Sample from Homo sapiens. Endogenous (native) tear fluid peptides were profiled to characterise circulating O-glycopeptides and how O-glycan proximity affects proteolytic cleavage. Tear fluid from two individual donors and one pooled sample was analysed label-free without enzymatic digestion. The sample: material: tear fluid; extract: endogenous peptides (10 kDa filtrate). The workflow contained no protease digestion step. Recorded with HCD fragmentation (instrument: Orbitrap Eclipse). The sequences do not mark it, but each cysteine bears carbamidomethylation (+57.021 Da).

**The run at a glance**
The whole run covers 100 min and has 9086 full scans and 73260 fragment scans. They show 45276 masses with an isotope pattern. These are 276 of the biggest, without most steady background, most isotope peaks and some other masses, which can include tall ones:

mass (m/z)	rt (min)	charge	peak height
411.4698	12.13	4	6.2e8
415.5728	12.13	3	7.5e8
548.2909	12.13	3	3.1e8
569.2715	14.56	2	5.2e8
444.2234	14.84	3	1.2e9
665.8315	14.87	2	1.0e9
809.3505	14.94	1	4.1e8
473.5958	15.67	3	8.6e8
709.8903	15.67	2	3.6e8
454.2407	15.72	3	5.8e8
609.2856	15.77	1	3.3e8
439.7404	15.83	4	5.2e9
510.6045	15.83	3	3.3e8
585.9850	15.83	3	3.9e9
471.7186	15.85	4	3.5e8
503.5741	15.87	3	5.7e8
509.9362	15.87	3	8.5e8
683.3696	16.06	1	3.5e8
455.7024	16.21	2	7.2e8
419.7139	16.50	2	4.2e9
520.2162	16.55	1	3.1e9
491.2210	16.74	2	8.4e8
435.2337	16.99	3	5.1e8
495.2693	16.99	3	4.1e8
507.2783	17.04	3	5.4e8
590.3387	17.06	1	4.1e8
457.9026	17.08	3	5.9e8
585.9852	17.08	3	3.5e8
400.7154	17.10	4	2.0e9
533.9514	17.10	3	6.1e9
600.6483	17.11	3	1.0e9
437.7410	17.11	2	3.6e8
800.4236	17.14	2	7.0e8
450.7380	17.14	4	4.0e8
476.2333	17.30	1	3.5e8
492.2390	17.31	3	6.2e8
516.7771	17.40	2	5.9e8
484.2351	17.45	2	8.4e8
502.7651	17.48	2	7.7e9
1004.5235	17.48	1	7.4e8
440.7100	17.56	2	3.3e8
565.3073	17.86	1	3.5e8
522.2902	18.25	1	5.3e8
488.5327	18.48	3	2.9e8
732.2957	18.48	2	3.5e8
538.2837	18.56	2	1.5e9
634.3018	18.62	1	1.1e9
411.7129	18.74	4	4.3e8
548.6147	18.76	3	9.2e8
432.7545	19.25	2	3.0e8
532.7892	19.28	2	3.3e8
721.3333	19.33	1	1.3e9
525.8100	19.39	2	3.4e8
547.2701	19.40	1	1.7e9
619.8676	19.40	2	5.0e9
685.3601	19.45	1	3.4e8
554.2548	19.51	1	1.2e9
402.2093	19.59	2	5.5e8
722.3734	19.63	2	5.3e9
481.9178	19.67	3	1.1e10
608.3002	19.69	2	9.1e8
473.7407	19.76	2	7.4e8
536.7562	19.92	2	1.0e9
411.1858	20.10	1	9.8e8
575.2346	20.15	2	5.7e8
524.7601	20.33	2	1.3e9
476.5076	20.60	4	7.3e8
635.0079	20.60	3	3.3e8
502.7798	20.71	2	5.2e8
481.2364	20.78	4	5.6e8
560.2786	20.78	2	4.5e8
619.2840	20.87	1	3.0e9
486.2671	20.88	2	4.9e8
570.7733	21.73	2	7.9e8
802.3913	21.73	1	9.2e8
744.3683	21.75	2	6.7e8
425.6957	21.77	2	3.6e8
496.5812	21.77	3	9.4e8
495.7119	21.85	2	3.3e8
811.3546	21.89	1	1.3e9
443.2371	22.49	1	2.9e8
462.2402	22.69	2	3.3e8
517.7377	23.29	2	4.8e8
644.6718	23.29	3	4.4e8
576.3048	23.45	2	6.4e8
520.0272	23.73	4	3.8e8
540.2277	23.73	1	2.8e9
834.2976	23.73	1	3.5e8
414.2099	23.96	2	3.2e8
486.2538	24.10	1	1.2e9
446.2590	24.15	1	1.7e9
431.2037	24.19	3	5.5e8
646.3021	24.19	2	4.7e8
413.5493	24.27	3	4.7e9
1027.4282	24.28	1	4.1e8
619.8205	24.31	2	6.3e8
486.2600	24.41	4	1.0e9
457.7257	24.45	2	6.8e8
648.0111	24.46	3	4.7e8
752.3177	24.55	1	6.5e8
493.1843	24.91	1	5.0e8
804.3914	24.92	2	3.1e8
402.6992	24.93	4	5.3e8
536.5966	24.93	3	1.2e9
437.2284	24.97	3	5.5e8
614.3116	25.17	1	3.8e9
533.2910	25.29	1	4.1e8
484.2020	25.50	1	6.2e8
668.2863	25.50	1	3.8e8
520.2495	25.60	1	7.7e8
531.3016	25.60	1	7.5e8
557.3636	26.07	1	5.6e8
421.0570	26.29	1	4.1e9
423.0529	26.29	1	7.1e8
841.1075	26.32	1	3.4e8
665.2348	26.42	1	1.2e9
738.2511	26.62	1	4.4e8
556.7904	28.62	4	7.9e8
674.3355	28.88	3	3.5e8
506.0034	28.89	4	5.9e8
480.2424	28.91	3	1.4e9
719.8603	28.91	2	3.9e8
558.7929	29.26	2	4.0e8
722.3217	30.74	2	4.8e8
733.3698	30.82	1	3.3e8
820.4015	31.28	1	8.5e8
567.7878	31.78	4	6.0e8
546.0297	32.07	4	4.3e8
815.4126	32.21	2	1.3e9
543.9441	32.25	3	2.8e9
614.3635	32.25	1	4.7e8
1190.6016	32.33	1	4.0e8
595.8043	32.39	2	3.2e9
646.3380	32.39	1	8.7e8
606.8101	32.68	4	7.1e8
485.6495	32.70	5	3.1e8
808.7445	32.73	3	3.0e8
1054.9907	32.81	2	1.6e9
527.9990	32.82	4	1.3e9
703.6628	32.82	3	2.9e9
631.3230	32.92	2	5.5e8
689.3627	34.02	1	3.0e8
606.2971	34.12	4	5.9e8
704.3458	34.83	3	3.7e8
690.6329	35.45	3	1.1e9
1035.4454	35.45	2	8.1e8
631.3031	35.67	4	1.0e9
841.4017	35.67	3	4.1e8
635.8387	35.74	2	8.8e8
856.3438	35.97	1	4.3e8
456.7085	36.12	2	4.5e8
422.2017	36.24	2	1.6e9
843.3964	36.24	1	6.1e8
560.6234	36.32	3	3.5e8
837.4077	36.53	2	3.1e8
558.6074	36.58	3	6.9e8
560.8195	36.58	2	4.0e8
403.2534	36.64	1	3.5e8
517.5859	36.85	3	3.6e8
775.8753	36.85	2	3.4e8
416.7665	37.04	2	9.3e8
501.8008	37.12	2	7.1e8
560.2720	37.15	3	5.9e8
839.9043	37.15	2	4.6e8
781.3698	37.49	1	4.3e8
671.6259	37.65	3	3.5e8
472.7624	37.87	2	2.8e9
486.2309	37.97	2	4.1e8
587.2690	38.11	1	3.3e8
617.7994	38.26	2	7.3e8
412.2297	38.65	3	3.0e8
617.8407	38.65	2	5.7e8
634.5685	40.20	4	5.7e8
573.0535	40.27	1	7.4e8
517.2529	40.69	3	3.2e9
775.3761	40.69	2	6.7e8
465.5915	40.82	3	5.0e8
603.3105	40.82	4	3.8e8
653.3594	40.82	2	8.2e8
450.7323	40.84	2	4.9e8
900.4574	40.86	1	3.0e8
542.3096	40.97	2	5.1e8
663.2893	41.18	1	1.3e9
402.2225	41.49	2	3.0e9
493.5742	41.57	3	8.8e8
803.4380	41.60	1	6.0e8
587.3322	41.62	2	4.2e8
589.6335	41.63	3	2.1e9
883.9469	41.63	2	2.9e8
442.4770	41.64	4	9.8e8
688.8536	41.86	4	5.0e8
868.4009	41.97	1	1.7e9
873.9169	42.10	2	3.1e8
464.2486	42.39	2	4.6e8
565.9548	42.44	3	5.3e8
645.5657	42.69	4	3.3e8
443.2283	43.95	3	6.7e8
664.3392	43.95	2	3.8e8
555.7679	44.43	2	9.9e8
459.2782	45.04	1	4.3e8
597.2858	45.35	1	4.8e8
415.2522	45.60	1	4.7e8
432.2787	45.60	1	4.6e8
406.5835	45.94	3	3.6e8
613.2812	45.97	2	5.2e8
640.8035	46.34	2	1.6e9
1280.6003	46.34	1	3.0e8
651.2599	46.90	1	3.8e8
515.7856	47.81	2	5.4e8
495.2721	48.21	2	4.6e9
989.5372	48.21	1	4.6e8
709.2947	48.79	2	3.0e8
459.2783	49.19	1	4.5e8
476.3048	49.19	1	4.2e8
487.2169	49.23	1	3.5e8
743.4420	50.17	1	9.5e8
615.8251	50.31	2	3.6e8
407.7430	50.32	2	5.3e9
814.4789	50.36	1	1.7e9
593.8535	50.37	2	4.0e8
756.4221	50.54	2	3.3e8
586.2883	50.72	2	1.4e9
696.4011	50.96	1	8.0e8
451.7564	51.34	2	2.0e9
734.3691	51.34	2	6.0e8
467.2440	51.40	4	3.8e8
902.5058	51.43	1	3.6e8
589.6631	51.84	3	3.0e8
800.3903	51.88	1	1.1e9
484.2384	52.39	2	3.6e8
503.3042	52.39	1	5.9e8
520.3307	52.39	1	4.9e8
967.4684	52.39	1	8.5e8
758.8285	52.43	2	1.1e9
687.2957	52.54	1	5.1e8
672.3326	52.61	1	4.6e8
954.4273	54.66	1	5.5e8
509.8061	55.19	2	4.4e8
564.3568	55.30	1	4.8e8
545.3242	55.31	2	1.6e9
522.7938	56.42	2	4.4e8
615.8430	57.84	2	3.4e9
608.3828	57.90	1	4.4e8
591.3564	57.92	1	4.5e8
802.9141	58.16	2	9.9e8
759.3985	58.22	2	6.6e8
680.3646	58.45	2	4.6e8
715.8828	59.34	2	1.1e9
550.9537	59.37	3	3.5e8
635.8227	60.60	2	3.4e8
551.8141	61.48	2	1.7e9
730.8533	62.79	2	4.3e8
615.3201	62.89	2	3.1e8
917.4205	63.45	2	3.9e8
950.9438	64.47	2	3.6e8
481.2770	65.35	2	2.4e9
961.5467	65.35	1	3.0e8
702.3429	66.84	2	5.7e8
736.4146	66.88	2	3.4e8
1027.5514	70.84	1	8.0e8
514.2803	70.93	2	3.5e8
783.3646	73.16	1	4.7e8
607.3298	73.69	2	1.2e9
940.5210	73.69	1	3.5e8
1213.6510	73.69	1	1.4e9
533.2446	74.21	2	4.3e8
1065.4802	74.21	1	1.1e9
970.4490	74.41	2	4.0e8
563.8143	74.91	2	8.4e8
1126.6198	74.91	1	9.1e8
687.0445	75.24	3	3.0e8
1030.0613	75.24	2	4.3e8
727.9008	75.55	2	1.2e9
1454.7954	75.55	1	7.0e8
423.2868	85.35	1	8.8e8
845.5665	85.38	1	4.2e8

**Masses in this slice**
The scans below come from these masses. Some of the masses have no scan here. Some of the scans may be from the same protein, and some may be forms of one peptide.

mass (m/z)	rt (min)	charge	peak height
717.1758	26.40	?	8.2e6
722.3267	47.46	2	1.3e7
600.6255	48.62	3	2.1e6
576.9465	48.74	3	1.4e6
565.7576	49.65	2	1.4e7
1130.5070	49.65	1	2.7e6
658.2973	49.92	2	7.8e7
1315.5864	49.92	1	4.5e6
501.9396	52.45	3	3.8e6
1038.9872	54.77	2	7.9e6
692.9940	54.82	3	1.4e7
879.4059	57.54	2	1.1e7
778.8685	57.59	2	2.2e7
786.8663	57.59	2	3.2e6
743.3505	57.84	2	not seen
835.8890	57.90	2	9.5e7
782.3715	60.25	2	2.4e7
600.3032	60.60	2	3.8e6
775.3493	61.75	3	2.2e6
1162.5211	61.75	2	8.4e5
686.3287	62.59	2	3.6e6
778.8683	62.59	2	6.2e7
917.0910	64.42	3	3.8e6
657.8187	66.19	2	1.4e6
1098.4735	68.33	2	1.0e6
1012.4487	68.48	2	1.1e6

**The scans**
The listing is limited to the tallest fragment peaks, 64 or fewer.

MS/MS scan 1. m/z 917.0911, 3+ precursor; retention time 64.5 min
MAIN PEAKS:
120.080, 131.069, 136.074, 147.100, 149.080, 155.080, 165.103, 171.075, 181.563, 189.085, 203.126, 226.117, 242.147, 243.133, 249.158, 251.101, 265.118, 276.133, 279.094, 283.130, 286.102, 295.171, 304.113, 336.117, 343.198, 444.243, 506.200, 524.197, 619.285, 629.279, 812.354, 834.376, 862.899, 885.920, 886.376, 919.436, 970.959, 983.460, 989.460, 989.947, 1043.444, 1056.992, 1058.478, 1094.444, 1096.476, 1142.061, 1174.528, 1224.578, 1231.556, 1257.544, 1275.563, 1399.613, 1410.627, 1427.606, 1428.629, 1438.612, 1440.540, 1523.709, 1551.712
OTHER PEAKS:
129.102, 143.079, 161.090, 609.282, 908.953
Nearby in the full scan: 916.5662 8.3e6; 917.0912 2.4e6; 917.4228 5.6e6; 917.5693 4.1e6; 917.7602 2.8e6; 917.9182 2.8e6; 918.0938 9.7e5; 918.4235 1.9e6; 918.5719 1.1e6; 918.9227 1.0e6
Best match: STDYGIFQINSRYWCNDGKTPGAV (90%)
Ions assigned: imm Y 136.07, y4 343.20, y18²⁺ 1056.99, b3-H2O 286.10, imm F 120.08, internal PGA 226.12, b2-H2O 171.08, b3 304.11, y13 1523.71, y5 444.24, y15²⁺ 862.90, y17²⁺ 983.46, internal DYG 336.12, y16²⁺ 919.44, b5 524.20, y20²⁺ 1142.06, b2 189.09, a2 161.09

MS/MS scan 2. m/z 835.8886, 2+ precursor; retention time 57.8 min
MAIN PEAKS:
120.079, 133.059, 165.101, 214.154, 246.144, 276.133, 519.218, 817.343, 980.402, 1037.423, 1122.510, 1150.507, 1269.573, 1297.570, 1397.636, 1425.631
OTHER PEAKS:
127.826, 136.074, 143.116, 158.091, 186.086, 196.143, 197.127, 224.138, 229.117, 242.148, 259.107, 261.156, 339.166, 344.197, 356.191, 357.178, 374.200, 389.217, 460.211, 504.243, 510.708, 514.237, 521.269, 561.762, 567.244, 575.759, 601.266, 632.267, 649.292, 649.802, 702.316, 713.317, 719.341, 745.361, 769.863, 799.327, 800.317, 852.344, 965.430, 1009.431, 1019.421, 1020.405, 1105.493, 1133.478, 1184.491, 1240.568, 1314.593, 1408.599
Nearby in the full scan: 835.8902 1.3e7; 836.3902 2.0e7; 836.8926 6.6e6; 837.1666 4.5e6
Best match: NAGDRSTDYGIFQIN (99%)
Ions assigned: b11 1150.51, b10 1037.42, imm F 120.08, a11 1122.51, b8 817.34, internal FQ 276.13, b12 1297.57, b13 1425.63, y1 133.06, a12 1269.57, y2 246.14, b9 980.40, a13 1397.64, b10²⁺ 519.22, internal QI-CO 214.15, a10 1009.43, imm Y 136.07, y3-H2O 356.19, internal IFQ 389.22, b8-NH3 800.32, b11²⁺ 575.76, b10-NH3 1020.41, b11-NH3 1133.48, b2 186.09, a2 158.09, b12²⁺ 649.29, b5 514.24, internal QI 242.15, y2-NH3 229.12, y3 374.20, y4 521.27, b14²⁺ 769.86, y3-NH3 357.18, b10-NH3²⁺ 510.71, internal DRST 460.21, b7 702.32, b13²⁺ 713.32, y4-NH3 504.24, b6 601.27, internal IF 261.16, b11-NH3²⁺ 567.24, b13-NH3 1408.60, b8-H2O 799.33, b10-H2O 1019.42

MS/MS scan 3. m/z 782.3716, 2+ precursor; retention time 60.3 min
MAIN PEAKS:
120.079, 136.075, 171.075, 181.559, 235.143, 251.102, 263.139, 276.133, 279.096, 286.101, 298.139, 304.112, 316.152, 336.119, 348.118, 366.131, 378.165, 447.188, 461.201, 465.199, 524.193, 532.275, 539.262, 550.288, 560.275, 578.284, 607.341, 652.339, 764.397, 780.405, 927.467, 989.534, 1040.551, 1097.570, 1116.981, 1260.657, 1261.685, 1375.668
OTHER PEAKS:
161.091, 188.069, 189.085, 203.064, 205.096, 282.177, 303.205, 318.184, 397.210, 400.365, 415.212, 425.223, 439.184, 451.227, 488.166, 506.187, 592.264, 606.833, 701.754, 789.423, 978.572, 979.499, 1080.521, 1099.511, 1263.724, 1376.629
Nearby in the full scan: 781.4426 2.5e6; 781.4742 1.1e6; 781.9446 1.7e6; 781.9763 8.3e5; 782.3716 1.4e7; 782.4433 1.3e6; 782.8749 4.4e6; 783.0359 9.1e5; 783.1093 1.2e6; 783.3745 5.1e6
Relative to scan 1, this peptide measures about 1185.52 Da lighter. Recurring here: scan 1's b2, b3 and b5.
Best match: STDYGIFQINSRY (99%)
Ions assigned: y7 927.47, y9 1097.57, imm Y 136.08, y6 780.41, y4 539.26, b3-H2O 286.10, b3 304.11, y5 652.34, y10 1260.66, y11 1375.67, y8 1040.55, imm F 120.08, b2-H2O 171.08, internal DY 279.10, internal DYG 336.12, internal DY-CO 251.10, internal FQ 276.13, b5 524.19, b5-H2O 506.19, b2 189.09, a2 161.09

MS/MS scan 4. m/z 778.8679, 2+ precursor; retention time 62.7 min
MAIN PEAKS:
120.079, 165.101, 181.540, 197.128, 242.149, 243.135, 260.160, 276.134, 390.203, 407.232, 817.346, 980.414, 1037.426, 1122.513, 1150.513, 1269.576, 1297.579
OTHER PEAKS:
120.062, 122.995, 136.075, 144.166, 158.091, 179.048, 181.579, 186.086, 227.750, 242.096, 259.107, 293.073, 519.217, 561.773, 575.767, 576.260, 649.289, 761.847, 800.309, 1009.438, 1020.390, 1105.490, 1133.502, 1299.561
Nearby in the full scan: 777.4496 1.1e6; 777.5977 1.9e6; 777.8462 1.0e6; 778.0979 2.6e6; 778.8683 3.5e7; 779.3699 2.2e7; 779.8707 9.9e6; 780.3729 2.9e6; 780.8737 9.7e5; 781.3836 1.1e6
Compared with scan 2, the neutral mass is about 114.04 Da lighter. The peaks in common include scan 2's b8, b9, b10, b10²⁺, b11, b11²⁺, b12 and b12²⁺. Moved by the same mass: that scan's y3 to 260.16 (y2 here), y4 to 407.23 (y3 here).
Best match: NAGDRSTDYGIFQI (90%)
Ions assigned: b11 1150.51, imm F 120.08, b10 1037.43, b12 1297.58, a11 1122.51, internal FQ 276.13, b8 817.35, y2-H2O 242.15, y2-NH3 243.14, b9 980.41, y3-NH3 390.20, y2 260.16, y3 407.23, b10²⁺ 519.22, a10 1009.44, b8-NH3 800.31, b11-NH3 1133.50, b11²⁺ 575.77, imm Y 136.08, a2 158.09, b2 186.09, b10-NH3 1020.39, b12²⁺ 649.29

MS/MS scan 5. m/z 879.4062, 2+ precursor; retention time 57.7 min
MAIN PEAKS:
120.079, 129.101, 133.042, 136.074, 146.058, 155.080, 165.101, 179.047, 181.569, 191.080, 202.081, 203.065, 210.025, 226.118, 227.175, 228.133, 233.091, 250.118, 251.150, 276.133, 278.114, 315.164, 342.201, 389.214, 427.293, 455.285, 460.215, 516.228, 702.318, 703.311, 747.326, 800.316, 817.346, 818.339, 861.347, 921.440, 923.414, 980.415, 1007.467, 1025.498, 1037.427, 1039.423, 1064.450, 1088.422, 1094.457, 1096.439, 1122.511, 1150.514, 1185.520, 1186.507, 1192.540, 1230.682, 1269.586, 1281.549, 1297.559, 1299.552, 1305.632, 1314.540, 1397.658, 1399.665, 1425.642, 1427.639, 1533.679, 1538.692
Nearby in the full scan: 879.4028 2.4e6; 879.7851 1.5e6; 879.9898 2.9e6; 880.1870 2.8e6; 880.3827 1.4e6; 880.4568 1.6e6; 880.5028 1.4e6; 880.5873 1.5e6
Against scan 2, this peptide measures about 87.04 Da heavier. Recurring here: scan 2's b7, b8, b9, b10, b11 and b13.
Best match: NAGDRSTDYGIFQINS (90%)
Ions assigned: imm F 120.08, b11 1150.51, b10 1037.43, b8 817.35, imm Y 136.07, b13 1425.64, b9 980.42, y2-H2O 202.08, internal DRST 460.22, b7 702.32, y3-H2O 315.16, b8-NH3 800.32, y2-NH3 203.07

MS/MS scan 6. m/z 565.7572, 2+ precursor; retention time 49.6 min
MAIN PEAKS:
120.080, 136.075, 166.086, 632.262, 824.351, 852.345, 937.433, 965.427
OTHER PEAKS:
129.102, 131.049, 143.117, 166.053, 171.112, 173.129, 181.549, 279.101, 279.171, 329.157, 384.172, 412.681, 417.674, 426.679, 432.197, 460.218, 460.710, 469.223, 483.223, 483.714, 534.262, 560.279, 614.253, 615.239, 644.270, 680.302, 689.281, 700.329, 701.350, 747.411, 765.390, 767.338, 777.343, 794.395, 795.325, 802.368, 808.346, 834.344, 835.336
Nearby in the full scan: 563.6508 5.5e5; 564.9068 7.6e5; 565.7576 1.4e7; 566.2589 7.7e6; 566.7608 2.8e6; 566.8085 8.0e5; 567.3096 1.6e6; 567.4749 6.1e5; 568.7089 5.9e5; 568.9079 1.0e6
Best match: GDRSTDYGIF (99%)
Ions assigned: b8 852.35, b9 965.43, y1 166.09, imm F 120.08, a9 937.43, b6 632.26, imm Y 136.08, a8 824.35, b7 795.33, internal GI-CO 143.12, b8²⁺ 426.68, y2 279.17, y7 802.37, b3 329.16, b9²⁺ 483.22, b6-H2O 614.25, internal GI 171.11, b8-H2O 834.34, b8-H2O²⁺ 417.67, internal DRST 460.22, b8-NH3 835.34, b6-NH3 615.24

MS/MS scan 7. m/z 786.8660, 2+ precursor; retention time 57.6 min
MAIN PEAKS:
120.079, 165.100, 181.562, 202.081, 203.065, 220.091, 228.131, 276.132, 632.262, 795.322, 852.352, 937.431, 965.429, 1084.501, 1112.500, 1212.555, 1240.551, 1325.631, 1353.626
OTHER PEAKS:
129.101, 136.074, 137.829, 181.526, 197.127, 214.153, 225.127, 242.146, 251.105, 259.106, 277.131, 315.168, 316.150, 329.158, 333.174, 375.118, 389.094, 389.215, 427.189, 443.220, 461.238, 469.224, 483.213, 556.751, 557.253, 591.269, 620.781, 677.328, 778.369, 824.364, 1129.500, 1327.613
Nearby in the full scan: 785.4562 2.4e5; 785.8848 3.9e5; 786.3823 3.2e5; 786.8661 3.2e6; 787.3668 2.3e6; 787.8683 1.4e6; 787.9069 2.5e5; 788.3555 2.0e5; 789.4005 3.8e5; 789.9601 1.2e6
Against scan 5, the neutral mass is about 185.08 Da lighter. Shifted by that mass: that scan's b8 to 632.26 (b6 here), b9 to 795.32 (b7 here), b10 to 852.35 (b8 here), b11 to 965.43 (b9 here), b13 to 1240.55 (b11 here).
Best match: GDRSTDYGIFQINS (99%)
Ions assigned: b9 965.43, b11 1240.55, imm F 120.08, a9 937.43, b8 852.35, b10 1112.50, b6 632.26, internal FQ 276.13, a10 1084.50, y2 220.09, b12 1353.63, y2-NH3 203.07, a11 1212.56, b7 795.32, internal IN 228.13, y2-H2O 202.08, b11²⁺ 620.78, imm Y 136.07, b9²⁺ 483.21, y3-NH3 316.15, y3 333.17, internal IFQ 389.22, b12²⁺ 677.33, b10²⁺+i 557.25, p-NH3²⁺ 778.37, y3-H2O 315.17, y4-H2O 443.22, y4 461.24, b10²⁺ 556.75, y5-NH3 591.27, b3 329.16

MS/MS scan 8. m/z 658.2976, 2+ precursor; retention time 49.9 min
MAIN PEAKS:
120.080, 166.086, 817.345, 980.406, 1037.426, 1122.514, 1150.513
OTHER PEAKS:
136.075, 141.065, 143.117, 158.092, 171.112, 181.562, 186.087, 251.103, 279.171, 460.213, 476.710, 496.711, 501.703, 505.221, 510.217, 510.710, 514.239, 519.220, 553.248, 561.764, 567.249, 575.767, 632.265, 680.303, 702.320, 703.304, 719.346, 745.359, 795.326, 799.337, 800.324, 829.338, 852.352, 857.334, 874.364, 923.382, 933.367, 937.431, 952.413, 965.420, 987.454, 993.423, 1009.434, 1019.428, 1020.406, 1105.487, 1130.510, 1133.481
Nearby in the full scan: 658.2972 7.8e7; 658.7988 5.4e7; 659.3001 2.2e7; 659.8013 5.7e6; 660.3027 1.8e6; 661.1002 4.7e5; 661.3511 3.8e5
Relative to scan 6, this peptide measures about 185.08 Da heavier. The peaks in common include scan 6's y1 and y2. Shifted by that mass, divided by the ion's charge: scan 6's b3 to 514.24 (b5 here), b6 to 817.35 (b8 here), b7 to 980.41 (b9 here), b8 to 1037.43 (b10 here), b8²⁺ to 519.22 (b10²⁺ here).
Best match: NAGDRSTDYGIF (99%)
Ions assigned: b10 1037.43, b8 817.35, y1 166.09, b11 1150.51, imm F 120.08, a11 1122.51, b9 980.41, imm Y 136.08, a10 1009.43, b10²⁺ 519.22, b10-NH3 1020.41, a2 158.09, y10 1130.51, internal GI-CO 143.12, b10-NH3²⁺ 510.71, y2 279.17, b8-NH3 800.32, b2 186.09, internal GI 171.11, b10-H2O²⁺ 510.22, b8-H2O 799.34, b10-H2O 1019.43, b7 702.32, b11²⁺ 575.77, b5 514.24, b11-NH3²⁺ 567.25, internal DRST 460.21, b11-NH3 1133.48, a9 952.41

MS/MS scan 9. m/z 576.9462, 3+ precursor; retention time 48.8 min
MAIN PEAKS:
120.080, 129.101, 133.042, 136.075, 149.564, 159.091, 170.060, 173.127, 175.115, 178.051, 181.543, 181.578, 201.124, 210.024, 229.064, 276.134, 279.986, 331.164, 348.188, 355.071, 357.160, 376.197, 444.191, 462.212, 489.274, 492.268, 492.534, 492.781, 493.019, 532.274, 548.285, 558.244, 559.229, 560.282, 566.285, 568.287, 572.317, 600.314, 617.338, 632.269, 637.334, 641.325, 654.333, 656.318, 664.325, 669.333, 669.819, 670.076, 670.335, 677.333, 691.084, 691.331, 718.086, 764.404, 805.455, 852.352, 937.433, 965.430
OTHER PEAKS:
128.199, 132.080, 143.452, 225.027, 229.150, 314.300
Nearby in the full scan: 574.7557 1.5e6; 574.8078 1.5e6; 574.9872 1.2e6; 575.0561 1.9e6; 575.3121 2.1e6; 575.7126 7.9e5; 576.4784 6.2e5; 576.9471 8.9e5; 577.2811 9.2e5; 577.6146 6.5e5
Relative to scan 7, this peptide measures about 156.10 Da heavier. The peaks in common include that scan's b6, b8, b9 and b12²⁺. Moved by the same mass: that scan's y2 to 376.20 (y3 here), y3 to 489.27 (y4 here), y4 to 617.34 (y5 here).
Best match: GDRSTDYGIFQINSR (90%)
Ions assigned: b8 852.35, y6 764.40, imm F 120.08, y4 489.27, b9 965.43, y5 617.34, imm Y 136.08, y3 376.20, b6 632.27, y5-NH3 600.31, b12²⁺ 677.33

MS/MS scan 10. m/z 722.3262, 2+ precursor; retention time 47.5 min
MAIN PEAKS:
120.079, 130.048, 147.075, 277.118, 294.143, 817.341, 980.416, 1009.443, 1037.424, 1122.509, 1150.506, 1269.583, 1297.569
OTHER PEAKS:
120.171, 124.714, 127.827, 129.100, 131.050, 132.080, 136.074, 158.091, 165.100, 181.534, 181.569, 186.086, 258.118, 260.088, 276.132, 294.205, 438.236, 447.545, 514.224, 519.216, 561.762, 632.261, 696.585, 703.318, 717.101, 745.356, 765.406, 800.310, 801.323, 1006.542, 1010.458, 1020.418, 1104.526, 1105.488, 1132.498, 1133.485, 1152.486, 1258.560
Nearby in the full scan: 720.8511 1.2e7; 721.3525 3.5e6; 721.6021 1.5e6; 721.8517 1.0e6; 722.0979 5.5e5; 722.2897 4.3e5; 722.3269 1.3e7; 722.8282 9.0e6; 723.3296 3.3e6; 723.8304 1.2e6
Against scan 4, the neutral mass is about 113.08 Da lighter. Recurring here: that scan's b2, b8, b9, b10, b10²⁺, b11 and b12. Shifted by that mass: that scan's y2 to 147.08 (y1 here), y3 to 294.14 (y2 here).
Best match: NAGDRSTDYGIFQ (99%)
Ions assigned: b11 1150.51, y2 294.14, a11 1122.51, y1 147.08, b10 1037.42, imm F 120.08, b8 817.34, y1-NH3 130.05, b12 1297.57, a12 1269.58, y2-NH3 277.12, b9 980.42, imm Y 136.07, b8-NH3 800.31, y11 1258.56, b11-NH3 1133.49, a2 158.09, b11-H2O 1132.50, b2 186.09, y2-H2O 276.13, b10²⁺ 519.22, y1-NH3+i 131.05

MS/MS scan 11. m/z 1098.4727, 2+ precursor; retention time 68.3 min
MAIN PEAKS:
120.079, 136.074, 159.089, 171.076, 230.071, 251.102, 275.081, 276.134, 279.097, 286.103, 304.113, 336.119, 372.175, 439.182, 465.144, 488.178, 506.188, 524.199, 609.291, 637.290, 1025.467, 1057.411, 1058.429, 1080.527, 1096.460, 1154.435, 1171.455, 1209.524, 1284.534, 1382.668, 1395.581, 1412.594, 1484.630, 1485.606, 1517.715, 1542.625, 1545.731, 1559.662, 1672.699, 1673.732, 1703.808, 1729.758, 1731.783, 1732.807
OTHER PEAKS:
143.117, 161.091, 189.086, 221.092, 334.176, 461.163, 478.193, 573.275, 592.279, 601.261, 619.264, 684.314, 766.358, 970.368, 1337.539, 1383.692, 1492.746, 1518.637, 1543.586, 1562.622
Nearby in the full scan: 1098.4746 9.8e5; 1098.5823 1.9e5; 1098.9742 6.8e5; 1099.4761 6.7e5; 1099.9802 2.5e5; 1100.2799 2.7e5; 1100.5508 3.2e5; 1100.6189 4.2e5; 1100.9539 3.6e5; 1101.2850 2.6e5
Compared with scan 1, this peptide measures about 553.32 Da lighter. Shared peaks include that scan's b2, b3 and b5. Moved by the same mass: that scan's y13 to 970.37 (y7 here).
Best match: STDYGIFQINSRYWCNDG (99%)
Ions assigned: y12 1559.66, y9 1171.46, y10 1284.53, y11 1412.59, b3-H2O 286.10, b14 1731.78, internal DYG 336.12, b3 304.11, b2-H2O 171.08, imm Y 136.07, b5 524.20, imm F 120.08, internal DY-CO 251.10, internal FQ 276.13, b5-H2O 506.19, y14 1729.76, y8 1057.41, y4 465.14, y11-NH3 1395.58, internal DY 279.10, a14 1703.81, b6 637.29, y12-NH3 1542.63, internal CN 275.08, b11-NH3 1209.52, b13 1545.73, b12 1382.67, imm W 159.09, y9-NH3 1154.44, b2 189.09, y7 970.37, internal YG 221.09, internal YGI 334.18, a2 161.09, b6-H2O 619.26

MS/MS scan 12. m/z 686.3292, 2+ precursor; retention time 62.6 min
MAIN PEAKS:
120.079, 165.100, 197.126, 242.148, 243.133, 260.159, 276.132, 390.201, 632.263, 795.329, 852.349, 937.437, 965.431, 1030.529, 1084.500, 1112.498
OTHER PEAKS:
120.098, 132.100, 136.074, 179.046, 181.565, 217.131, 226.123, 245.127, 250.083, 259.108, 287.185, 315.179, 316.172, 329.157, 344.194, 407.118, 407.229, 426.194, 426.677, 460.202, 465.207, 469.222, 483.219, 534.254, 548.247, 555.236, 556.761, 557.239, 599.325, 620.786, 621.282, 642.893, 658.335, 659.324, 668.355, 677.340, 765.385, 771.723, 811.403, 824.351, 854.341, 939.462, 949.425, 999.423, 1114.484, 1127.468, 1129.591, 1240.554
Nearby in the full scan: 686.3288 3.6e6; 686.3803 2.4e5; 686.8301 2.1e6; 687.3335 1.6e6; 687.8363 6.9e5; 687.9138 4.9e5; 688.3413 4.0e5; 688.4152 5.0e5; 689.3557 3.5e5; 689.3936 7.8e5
Compared with scan 4, the neutral mass is about 185.08 Da lighter. Recurring here: scan 4's y2 and y3. Shifted by that mass, divided by the ion's charge: scan 4's b8 to 632.26 (b6 here), b9 to 795.33 (b7 here), b10 to 852.35 (b8 here), b10²⁺ to 426.68 (b8²⁺ here), b11 to 965.43 (b9 here).
Best match: GDRSTDYGIFQI (99%)
Ions assigned: b9 965.43, imm F 120.08, a9 937.44, b8 852.35, b10 1112.50, internal FQ 276.13, b6 632.26, y2-H2O 242.15, a10 1084.50, y2-NH3 243.13, y2 260.16, y3-NH3 390.20, b7 795.33, y3 407.23, b11 1240.55, imm Y 136.07, a8 824.35, b9²⁺ 483.22, b3 329.16, y1 132.10, b11²⁺ 620.79, b10-NH3²⁺ 548.25, b8²⁺ 426.68, b10²⁺ 556.76

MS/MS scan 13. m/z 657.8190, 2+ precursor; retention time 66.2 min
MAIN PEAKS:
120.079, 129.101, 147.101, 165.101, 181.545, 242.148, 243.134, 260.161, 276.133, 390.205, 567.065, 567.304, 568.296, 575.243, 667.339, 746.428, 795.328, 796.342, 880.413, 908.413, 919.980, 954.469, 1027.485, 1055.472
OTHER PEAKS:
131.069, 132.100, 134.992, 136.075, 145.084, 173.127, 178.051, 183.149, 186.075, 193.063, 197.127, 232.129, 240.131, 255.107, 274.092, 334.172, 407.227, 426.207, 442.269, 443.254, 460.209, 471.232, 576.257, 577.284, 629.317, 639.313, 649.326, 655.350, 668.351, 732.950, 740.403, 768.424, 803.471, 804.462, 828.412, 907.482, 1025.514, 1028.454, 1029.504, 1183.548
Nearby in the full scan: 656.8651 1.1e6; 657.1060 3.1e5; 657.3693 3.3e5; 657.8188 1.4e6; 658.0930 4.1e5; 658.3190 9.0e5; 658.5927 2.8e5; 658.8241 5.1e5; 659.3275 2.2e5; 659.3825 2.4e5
Compared with scan 12, this peptide measures about 57.02 Da lighter. Shared peaks include that scan's y1, y2 and y3. Shifted by that mass: scan 12's b6 to 575.24 (b5 here), b8 to 795.33 (b7 here), b9 to 908.41 (b8 here), b10 to 1055.47 (b9 here), b11 to 1183.55 (b10 here).
Best match: DRSTDYGIFQI (95%)
Ions assigned: b8 908.41, imm F 120.08, a8 880.41, b7 795.33, b9 1055.47, internal FQ 276.13, y2-H2O 242.15, a9 1027.49, b5 575.24, y2-NH3 243.13, y3-NH3 390.21, y2 260.16, b10 1183.55, y9-H2O 1025.51, imm Y 136.08, y1 132.10, y3 407.23, y6 740.40, b4 460.21, b2-NH3 255.11

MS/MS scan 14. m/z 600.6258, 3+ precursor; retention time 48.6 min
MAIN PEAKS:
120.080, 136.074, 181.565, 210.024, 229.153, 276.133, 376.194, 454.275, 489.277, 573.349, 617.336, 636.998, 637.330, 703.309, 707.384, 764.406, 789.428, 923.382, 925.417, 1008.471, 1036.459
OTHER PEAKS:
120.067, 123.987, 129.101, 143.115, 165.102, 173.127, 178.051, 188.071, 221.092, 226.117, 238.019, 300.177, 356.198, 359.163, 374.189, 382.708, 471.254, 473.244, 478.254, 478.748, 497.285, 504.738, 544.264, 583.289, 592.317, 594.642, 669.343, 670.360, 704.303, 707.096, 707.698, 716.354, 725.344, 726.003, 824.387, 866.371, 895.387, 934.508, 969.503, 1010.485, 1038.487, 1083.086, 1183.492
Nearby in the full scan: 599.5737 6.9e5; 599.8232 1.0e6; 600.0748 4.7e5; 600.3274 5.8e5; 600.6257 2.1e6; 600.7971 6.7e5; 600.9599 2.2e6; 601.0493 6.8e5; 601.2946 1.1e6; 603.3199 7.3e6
Compared with scan 9, this peptide measures about 71.04 Da heavier. Shared peaks include scan 9's y3, y4, y5 and y6. Shifted by that mass: that scan's b6 to 703.31 (b7 here), b8 to 923.38 (b9 here), b9 to 1036.46 (b10 here).
Best match: AGDRSTDYGIFQINSR (90%)
Ions assigned: y6 764.41, b9 923.38, b10 1036.46, y4 489.28, y5 617.34, imm F 120.08, a10 1008.47, b7 703.31, imm Y 136.07, y3 376.19, internal FQ 276.13, y6²⁺ 382.71, y8 934.51, a9 895.39, b8 866.37, y3-NH3 359.16, y6-NH3²⁺ 374.19, internal YG 221.09

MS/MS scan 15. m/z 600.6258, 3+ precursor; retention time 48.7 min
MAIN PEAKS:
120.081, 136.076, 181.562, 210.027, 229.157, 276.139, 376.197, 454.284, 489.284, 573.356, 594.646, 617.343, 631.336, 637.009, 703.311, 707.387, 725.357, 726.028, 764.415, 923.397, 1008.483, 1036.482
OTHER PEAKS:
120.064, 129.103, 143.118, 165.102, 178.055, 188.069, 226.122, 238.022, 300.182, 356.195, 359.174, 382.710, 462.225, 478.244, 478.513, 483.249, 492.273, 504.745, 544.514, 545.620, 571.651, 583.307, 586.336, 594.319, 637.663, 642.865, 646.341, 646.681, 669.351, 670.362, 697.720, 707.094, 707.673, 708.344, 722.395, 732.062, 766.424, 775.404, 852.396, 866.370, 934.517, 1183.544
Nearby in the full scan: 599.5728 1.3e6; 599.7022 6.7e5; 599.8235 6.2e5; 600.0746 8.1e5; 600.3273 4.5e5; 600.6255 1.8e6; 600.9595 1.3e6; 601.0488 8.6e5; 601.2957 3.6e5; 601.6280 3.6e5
Same precursor as scan 14 and at about the same time. The peaks in common include that scan's b9, b10, y3, y4, y5, y6, y6²⁺ and y8.
Best match: AGDRSTDYGIFQINSR (90%)
Ions assigned: b9 923.40, y6 764.42, b10 1036.48, y5 617.34, imm F 120.08, y4 489.28, b7 703.31, imm Y 136.08, y3 376.20, a10 1008.48, internal FQ 276.14, internal QIN 356.20, b8 866.37, y8 934.52, y6²⁺ 382.71, b11 1183.54, y3-NH3 359.17

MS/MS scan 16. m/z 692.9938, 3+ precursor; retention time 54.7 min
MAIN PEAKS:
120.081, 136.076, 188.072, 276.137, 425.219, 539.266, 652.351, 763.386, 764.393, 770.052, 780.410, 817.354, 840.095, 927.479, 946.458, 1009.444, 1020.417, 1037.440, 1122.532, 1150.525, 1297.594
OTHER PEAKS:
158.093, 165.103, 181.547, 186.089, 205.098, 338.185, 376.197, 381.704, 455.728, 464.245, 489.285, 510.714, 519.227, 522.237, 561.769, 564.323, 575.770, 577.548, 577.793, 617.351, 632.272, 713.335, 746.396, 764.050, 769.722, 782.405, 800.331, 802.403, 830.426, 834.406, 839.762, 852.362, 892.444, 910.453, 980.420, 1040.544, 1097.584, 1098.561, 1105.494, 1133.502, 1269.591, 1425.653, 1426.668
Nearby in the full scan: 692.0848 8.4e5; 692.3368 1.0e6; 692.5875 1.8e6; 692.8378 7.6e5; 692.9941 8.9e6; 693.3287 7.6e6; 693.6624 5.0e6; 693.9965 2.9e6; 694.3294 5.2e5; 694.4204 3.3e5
Relative to scan 5, this peptide measures about 319.16 Da heavier. The peaks in common include that scan's b8, b9, b10, b11 and b13.
Best match: NAGDRSTDYGIFQINSRY (99%)
Ions assigned: b10 1037.44, y7 927.48, y5 652.35, y6 780.41, b11 1150.53, y4 539.27, imm F 120.08, b8 817.35, a11 1122.53, internal FQ 276.14, y6-NH3 763.39, imm Y 136.08, y16²⁺ 946.46, a10 1009.44, b12 1297.59, y3 425.22, b10-NH3 1020.42, b9 980.42, b10²⁺ 519.23, y9 1097.58, y7²⁺ 464.25, y7-NH3 910.45, a2 158.09, y6-H2O²⁺ 381.70, y4-NH3 522.24, b8-NH3 800.33, y7-NH3²⁺ 455.73, b2 186.09, b10-NH3²⁺ 510.71, b11²⁺ 575.77, y2 338.19, b11-NH3 1133.50, b13+i 1426.67, b13²⁺ 713.34, b13 1425.65

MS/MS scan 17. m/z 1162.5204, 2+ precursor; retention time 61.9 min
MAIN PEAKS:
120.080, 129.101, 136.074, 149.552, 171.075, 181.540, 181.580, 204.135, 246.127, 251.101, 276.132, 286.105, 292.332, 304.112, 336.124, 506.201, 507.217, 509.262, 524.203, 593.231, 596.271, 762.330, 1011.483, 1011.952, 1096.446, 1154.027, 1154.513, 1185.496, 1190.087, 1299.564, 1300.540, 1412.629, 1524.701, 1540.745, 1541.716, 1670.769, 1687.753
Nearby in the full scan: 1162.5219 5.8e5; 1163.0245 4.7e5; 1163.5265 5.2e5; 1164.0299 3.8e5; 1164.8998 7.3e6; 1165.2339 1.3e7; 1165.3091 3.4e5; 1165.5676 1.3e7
Compared with scan 11, the neutral mass is about 128.10 Da heavier. The peaks in common include that scan's b3 and b5. Shifted by that mass: scan 11's y4 to 593.23 (y5 here), y8 to 1185.50 (y9 here), y9 to 1299.56 (y10 here), y10 to 1412.63 (y11 here), y12 to 1687.75 (y13 here).
Best match: STDYGIFQINSRYWCNDGK (90%)
Ions assigned: y13 1687.75, b3-H2O 286.11, y11 1412.63, b5 524.20, internal FQ 276.13, y2 204.14, y10 1299.56, b2-H2O 171.08, y5 593.23, y1-H2O 129.10, p-NH3²⁺ 1154.03, b3 304.11, imm Y 136.07, imm F 120.08, y9 1185.50, y12-NH3²⁺ 762.33

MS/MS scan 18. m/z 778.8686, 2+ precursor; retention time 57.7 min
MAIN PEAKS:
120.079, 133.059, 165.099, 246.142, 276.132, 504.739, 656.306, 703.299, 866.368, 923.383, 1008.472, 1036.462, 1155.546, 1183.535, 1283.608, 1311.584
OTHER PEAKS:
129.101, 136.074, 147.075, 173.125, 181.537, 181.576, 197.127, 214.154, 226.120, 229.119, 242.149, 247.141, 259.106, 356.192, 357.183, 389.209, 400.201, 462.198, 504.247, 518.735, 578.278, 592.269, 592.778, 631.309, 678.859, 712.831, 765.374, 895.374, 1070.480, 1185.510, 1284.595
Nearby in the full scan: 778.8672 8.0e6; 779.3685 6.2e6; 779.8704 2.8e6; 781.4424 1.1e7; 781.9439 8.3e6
Compared with scan 2, the neutral mass is about 114.04 Da lighter. Shared peaks include that scan's y1 and y2. Moved by the same mass, divided by the ion's charge: that scan's b5 to 400.20 (b4 here), b8 to 703.30 (b7 here), b9 to 866.37 (b8 here), b10 to 923.38 (b9 here), b10²⁺ to 462.20 (b9²⁺ here).
Best match: AGDRSTDYGIFQIN (99%)
Ions assigned: b10 1036.46, b9 923.38, imm F 120.08, a10 1008.47, b12 1311.58, b7 703.30, internal FQ 276.13, b11 1183.54, y1 133.06, y2 246.14, b8 866.37, b12²⁺ 656.31, b10²⁺ 518.74, y3-H2O 356.19, y3-NH3 357.18, imm Y 136.07, y2-NH3 229.12, b11²⁺ 592.27, y4-NH3 504.25, b9²⁺ 462.20, internal QI-CO 214.15, b13²⁺ 712.83, b4 400.20, internal QI 242.15

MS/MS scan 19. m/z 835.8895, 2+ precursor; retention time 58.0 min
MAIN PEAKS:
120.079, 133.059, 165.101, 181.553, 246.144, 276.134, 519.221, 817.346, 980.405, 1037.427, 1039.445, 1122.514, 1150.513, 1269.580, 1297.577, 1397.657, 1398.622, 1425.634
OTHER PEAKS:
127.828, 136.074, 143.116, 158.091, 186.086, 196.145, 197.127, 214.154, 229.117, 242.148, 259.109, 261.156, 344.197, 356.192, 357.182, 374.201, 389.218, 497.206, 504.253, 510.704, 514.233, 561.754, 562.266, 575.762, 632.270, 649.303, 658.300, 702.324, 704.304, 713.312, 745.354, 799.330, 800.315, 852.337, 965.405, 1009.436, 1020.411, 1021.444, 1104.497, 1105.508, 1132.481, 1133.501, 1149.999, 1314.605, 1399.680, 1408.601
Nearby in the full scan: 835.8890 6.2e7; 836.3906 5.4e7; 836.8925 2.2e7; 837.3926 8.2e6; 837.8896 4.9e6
Same precursor as scan 2 and at about the same time. Shared peaks include scan 2's b11²⁺, b12, b12²⁺, b13, b13²⁺, y1, y2 and y3.
Best match: NAGDRSTDYGIFQIN (99%)
Ions assigned: b11 1150.51, b10 1037.43, imm F 120.08, a11 1122.51, b8 817.35, internal FQ 276.13, b12 1297.58, b13 1425.63, y1 133.06, y2 246.14, a12 1269.58, b9 980.41, b10²⁺ 519.22, internal IFQ 389.22, internal QI-CO 214.15, y3-H2O 356.19, imm Y 136.07, b10-NH3 1020.41, b11-NH3 1133.50, b11²⁺ 575.76, b8-NH3 800.32, a10 1009.44, y3-NH3 357.18, y2-NH3 229.12, internal QI 242.15, b2 186.09, a2 158.09, y4-NH3 504.25, b5 514.23, y3 374.20, b10-NH3²⁺ 510.70, b8-H2O 799.33, b11-H2O 1132.48, b13²⁺ 713.31, b12²⁺ 649.30, b13-NH3 1408.60, b7 702.32, b13-H2O²⁺ 704.30, b5-NH3 497.21

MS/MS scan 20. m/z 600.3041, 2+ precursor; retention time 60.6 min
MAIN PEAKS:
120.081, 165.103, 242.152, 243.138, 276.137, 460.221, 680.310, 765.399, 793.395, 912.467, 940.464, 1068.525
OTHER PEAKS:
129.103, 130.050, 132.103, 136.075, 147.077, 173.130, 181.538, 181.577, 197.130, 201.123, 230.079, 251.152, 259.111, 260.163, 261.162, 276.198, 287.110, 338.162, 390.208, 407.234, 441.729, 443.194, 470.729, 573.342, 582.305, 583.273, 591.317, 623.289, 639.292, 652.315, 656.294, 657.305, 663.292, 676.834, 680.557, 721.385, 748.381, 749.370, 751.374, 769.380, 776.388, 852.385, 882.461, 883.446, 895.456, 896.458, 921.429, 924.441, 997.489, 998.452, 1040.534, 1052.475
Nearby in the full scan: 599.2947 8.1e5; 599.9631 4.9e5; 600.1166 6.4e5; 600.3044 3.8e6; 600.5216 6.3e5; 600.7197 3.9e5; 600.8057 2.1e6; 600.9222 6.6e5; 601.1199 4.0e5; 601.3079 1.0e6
Relative to scan 13, the neutral mass is about 115.03 Da lighter. Shared peaks include that scan's y1, y2 and y3. Shifted by that mass: scan 13's b5 to 460.22 (b4 here), b7 to 680.31 (b6 here), b8 to 793.40 (b7 here), b9 to 940.46 (b8 here), b10 to 1068.53 (b9 here).
Best match: RSTDYGIFQI (99%)
Ions assigned: b7 793.40, imm F 120.08, a7 765.40, b6 680.31, b8 940.46, internal FQ 276.14, y2-H2O 242.15, a8 912.47, b9 1068.53, b4 460.22, y2-NH3 243.14, y3-NH3 390.21, y2 260.16, y3 407.23, y1 132.10, b5 623.29, a9 1040.53, a6 652.32, internal IF 261.16, b4-NH3 443.19, imm Y 136.08

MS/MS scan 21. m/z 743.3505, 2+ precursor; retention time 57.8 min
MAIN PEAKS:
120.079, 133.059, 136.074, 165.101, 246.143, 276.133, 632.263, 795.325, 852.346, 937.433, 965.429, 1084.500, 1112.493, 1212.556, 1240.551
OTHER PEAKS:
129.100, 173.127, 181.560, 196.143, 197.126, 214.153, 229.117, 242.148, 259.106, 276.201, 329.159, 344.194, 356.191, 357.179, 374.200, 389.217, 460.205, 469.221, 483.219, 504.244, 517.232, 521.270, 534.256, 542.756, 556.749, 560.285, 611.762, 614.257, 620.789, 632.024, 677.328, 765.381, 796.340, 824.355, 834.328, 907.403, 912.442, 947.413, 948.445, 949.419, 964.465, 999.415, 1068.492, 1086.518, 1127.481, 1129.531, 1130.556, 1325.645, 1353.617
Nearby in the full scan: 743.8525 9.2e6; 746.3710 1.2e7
Relative to scan 18, the neutral mass is about 71.04 Da lighter. Recurring here: scan 18's y1 and y2. Moved by the same mass: that scan's b4 to 329.16 (b3 here), b7 to 632.26 (b6 here), b8 to 795.33 (b7 here), b9 to 852.35 (b8 here), b10 to 965.43 (b9 here).
Best match: GDRSTDYGIFQIN (99%)
Ions assigned: b9 965.43, b11 1240.55, a9 937.43, imm F 120.08, b8 852.35, b6 632.26, internal FQ 276.13, b10 1112.49, y1 133.06, y2 246.14, a10 1084.50, a11 1212.56, b7 795.33, imm Y 136.07, internal QI-CO 214.15, b9²⁺ 483.22, y3-H2O 356.19, a8 824.36, internal IFQ 389.22, b11²⁺ 620.79, b12²⁺ 677.33, y2-NH3 229.12, b10²⁺ 556.75, b3 329.16, y4 521.27, b9-H2O 947.41, b6-H2O 614.26, a12 1325.65, internal QI 242.15, y3 374.20, b5 517.23, y3-NH3 357.18, y4-NH3 504.24, b12 1353.62, b8-H2O 834.33

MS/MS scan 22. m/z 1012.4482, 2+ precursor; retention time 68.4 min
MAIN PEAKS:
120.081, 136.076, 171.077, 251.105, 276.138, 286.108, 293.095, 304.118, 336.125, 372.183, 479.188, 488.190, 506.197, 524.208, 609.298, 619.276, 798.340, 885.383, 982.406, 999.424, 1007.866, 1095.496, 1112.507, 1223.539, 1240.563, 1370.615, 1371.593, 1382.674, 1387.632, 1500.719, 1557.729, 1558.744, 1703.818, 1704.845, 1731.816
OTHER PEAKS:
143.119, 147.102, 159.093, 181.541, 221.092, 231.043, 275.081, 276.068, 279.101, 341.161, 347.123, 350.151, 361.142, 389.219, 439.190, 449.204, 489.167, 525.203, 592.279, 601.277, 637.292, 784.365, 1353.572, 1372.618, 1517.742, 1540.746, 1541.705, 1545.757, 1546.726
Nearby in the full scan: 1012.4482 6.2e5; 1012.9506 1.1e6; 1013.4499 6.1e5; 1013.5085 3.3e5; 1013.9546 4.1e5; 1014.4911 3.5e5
Relative to scan 11, the neutral mass is about 172.05 Da lighter. Recurring here: that scan's b3, b5, b6, b12, b13 and b14. Shifted by that mass: that scan's y4 to 293.10 (y2 here), y9 to 999.42 (y7 here), y10 to 1112.51 (y8 here), y11 to 1240.56 (y9 here), y12 to 1387.63 (y10 here).
Best match: STDYGIFQINSRYWCN (99%)
Ions assigned: y10 1387.63, y7 999.42, y8 1112.51, y9 1240.56, y2 293.10, y10-NH3 1370.62, b3 304.12, b3-H2O 286.11, y12+i 1558.74, y12 1557.73, b5 524.21, b2-H2O 171.08, imm Y 136.08, y9-NH3 1223.54, internal DYG 336.13, internal FQ 276.14, y7-NH3 982.41, internal DY-CO 251.11, y6 885.38, imm F 120.08, y8-NH3 1095.50, b5-H2O 506.20, y11 1500.72, b14 1731.82, a6 609.30, b12 1382.67, y5 798.34, b6-H2O 619.28, b6 637.29, internal DY 279.10, b13 1545.76, internal WC 347.12, y2-NH3 276.07, y12-NH3 1540.75, imm W 159.09, b7 784.37

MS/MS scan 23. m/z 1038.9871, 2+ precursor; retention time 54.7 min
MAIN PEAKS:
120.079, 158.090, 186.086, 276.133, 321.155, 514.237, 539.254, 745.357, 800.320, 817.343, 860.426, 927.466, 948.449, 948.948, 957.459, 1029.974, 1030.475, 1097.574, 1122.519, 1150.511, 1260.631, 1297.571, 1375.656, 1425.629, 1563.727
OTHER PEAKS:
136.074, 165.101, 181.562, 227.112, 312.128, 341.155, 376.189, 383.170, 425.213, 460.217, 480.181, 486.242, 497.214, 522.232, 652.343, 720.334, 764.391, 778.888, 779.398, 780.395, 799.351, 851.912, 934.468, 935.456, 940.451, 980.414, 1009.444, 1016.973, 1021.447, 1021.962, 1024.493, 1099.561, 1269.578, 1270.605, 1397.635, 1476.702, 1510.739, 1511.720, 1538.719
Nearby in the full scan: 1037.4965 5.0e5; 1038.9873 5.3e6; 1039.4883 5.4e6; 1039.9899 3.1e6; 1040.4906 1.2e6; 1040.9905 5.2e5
The same neutral mass as scan 16, at another charge and at about the same time. Recurring here: scan 16's b12, b13, y3, y4, y5, y6, y7 and y9.
Best match: NAGDRSTDYGIFQINSRY (99%)
Ions assigned: b8 817.34, y10 1260.63, p-NH3²⁺ 1030.48, y9 1097.57, y14²⁺ 860.43, b17²⁺+i 948.95, b11 1150.51, imm F 120.08, a11 1122.52, y7 927.47, internal FQ 276.13, b8-NH3 800.32, p-H2O²⁺ 1029.97, a2 158.09, b5 514.24, y4 539.25, y13 1563.73, y2-NH3 321.16, b12 1297.57, y11 1375.66, b2 186.09, b13 1425.63, b17²⁺ 948.45, y6 780.40, y3 425.21, a12 1269.58, y4-NH3 522.23, y12 1476.70, y5 652.34, b5-NH3 497.21, a13 1397.64, b9 980.41, y14-NH3²⁺ 851.91, a5 486.24, imm Y 136.07, b14 1538.72

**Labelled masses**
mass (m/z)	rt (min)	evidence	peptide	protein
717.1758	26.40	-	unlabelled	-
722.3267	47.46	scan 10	NAGDRSTDYGIFQ	LYZ
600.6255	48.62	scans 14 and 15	AGDRSTDYGIFQINSR	LYZ
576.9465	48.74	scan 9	GDRSTDYGIFQINSR	LYZ
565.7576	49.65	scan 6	GDRSTDYGIF	LYZ
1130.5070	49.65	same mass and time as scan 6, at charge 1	GDRSTDYGIF	LYZ
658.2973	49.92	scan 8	NAGDRSTDYGIF	LYZ
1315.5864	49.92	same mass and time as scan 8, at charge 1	NAGDRSTDYGIF	LYZ
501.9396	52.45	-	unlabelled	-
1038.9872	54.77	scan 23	NAGDRSTDYGIFQINSRY	LYZ
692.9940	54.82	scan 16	NAGDRSTDYGIFQINSRY	LYZ
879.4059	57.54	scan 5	NAGDRSTDYGIFQINS	LYZ
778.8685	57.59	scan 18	AGDRSTDYGIFQIN	LYZ
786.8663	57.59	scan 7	GDRSTDYGIFQINS	LYZ
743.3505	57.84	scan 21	GDRSTDYGIFQIN	LYZ
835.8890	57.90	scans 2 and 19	NAGDRSTDYGIFQIN	LYZ
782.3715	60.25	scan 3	STDYGIFQINSRY	LYZ
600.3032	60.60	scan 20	RSTDYGIFQI	LYZ
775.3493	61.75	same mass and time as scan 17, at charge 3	STDYGIFQINSRYWCNDGK	LYZ
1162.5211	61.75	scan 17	STDYGIFQINSRYWCNDGK	LYZ
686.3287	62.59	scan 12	GDRSTDYGIFQI	LYZ
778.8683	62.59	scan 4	NAGDRSTDYGIFQI	LYZ
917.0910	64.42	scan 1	STDYGIFQINSRYWCNDGKTPGAV	LYZ
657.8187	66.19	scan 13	DRSTDYGIFQI	LYZ
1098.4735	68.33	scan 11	STDYGIFQINSRYWCNDG	LYZ
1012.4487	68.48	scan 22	STDYGIFQINSRYWCN	LYZ

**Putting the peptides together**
- Scans 1, 2, 3, 4, 5, 6, 7, 8, 9, 10, 11, 12, 13, 14, 15, 16, 17, 18, 19, 20, 21, 22 and 23: 20 peptides of Lysozyme C (LYZ, P61626). These scans cover residues 64-92 of its 148 residues.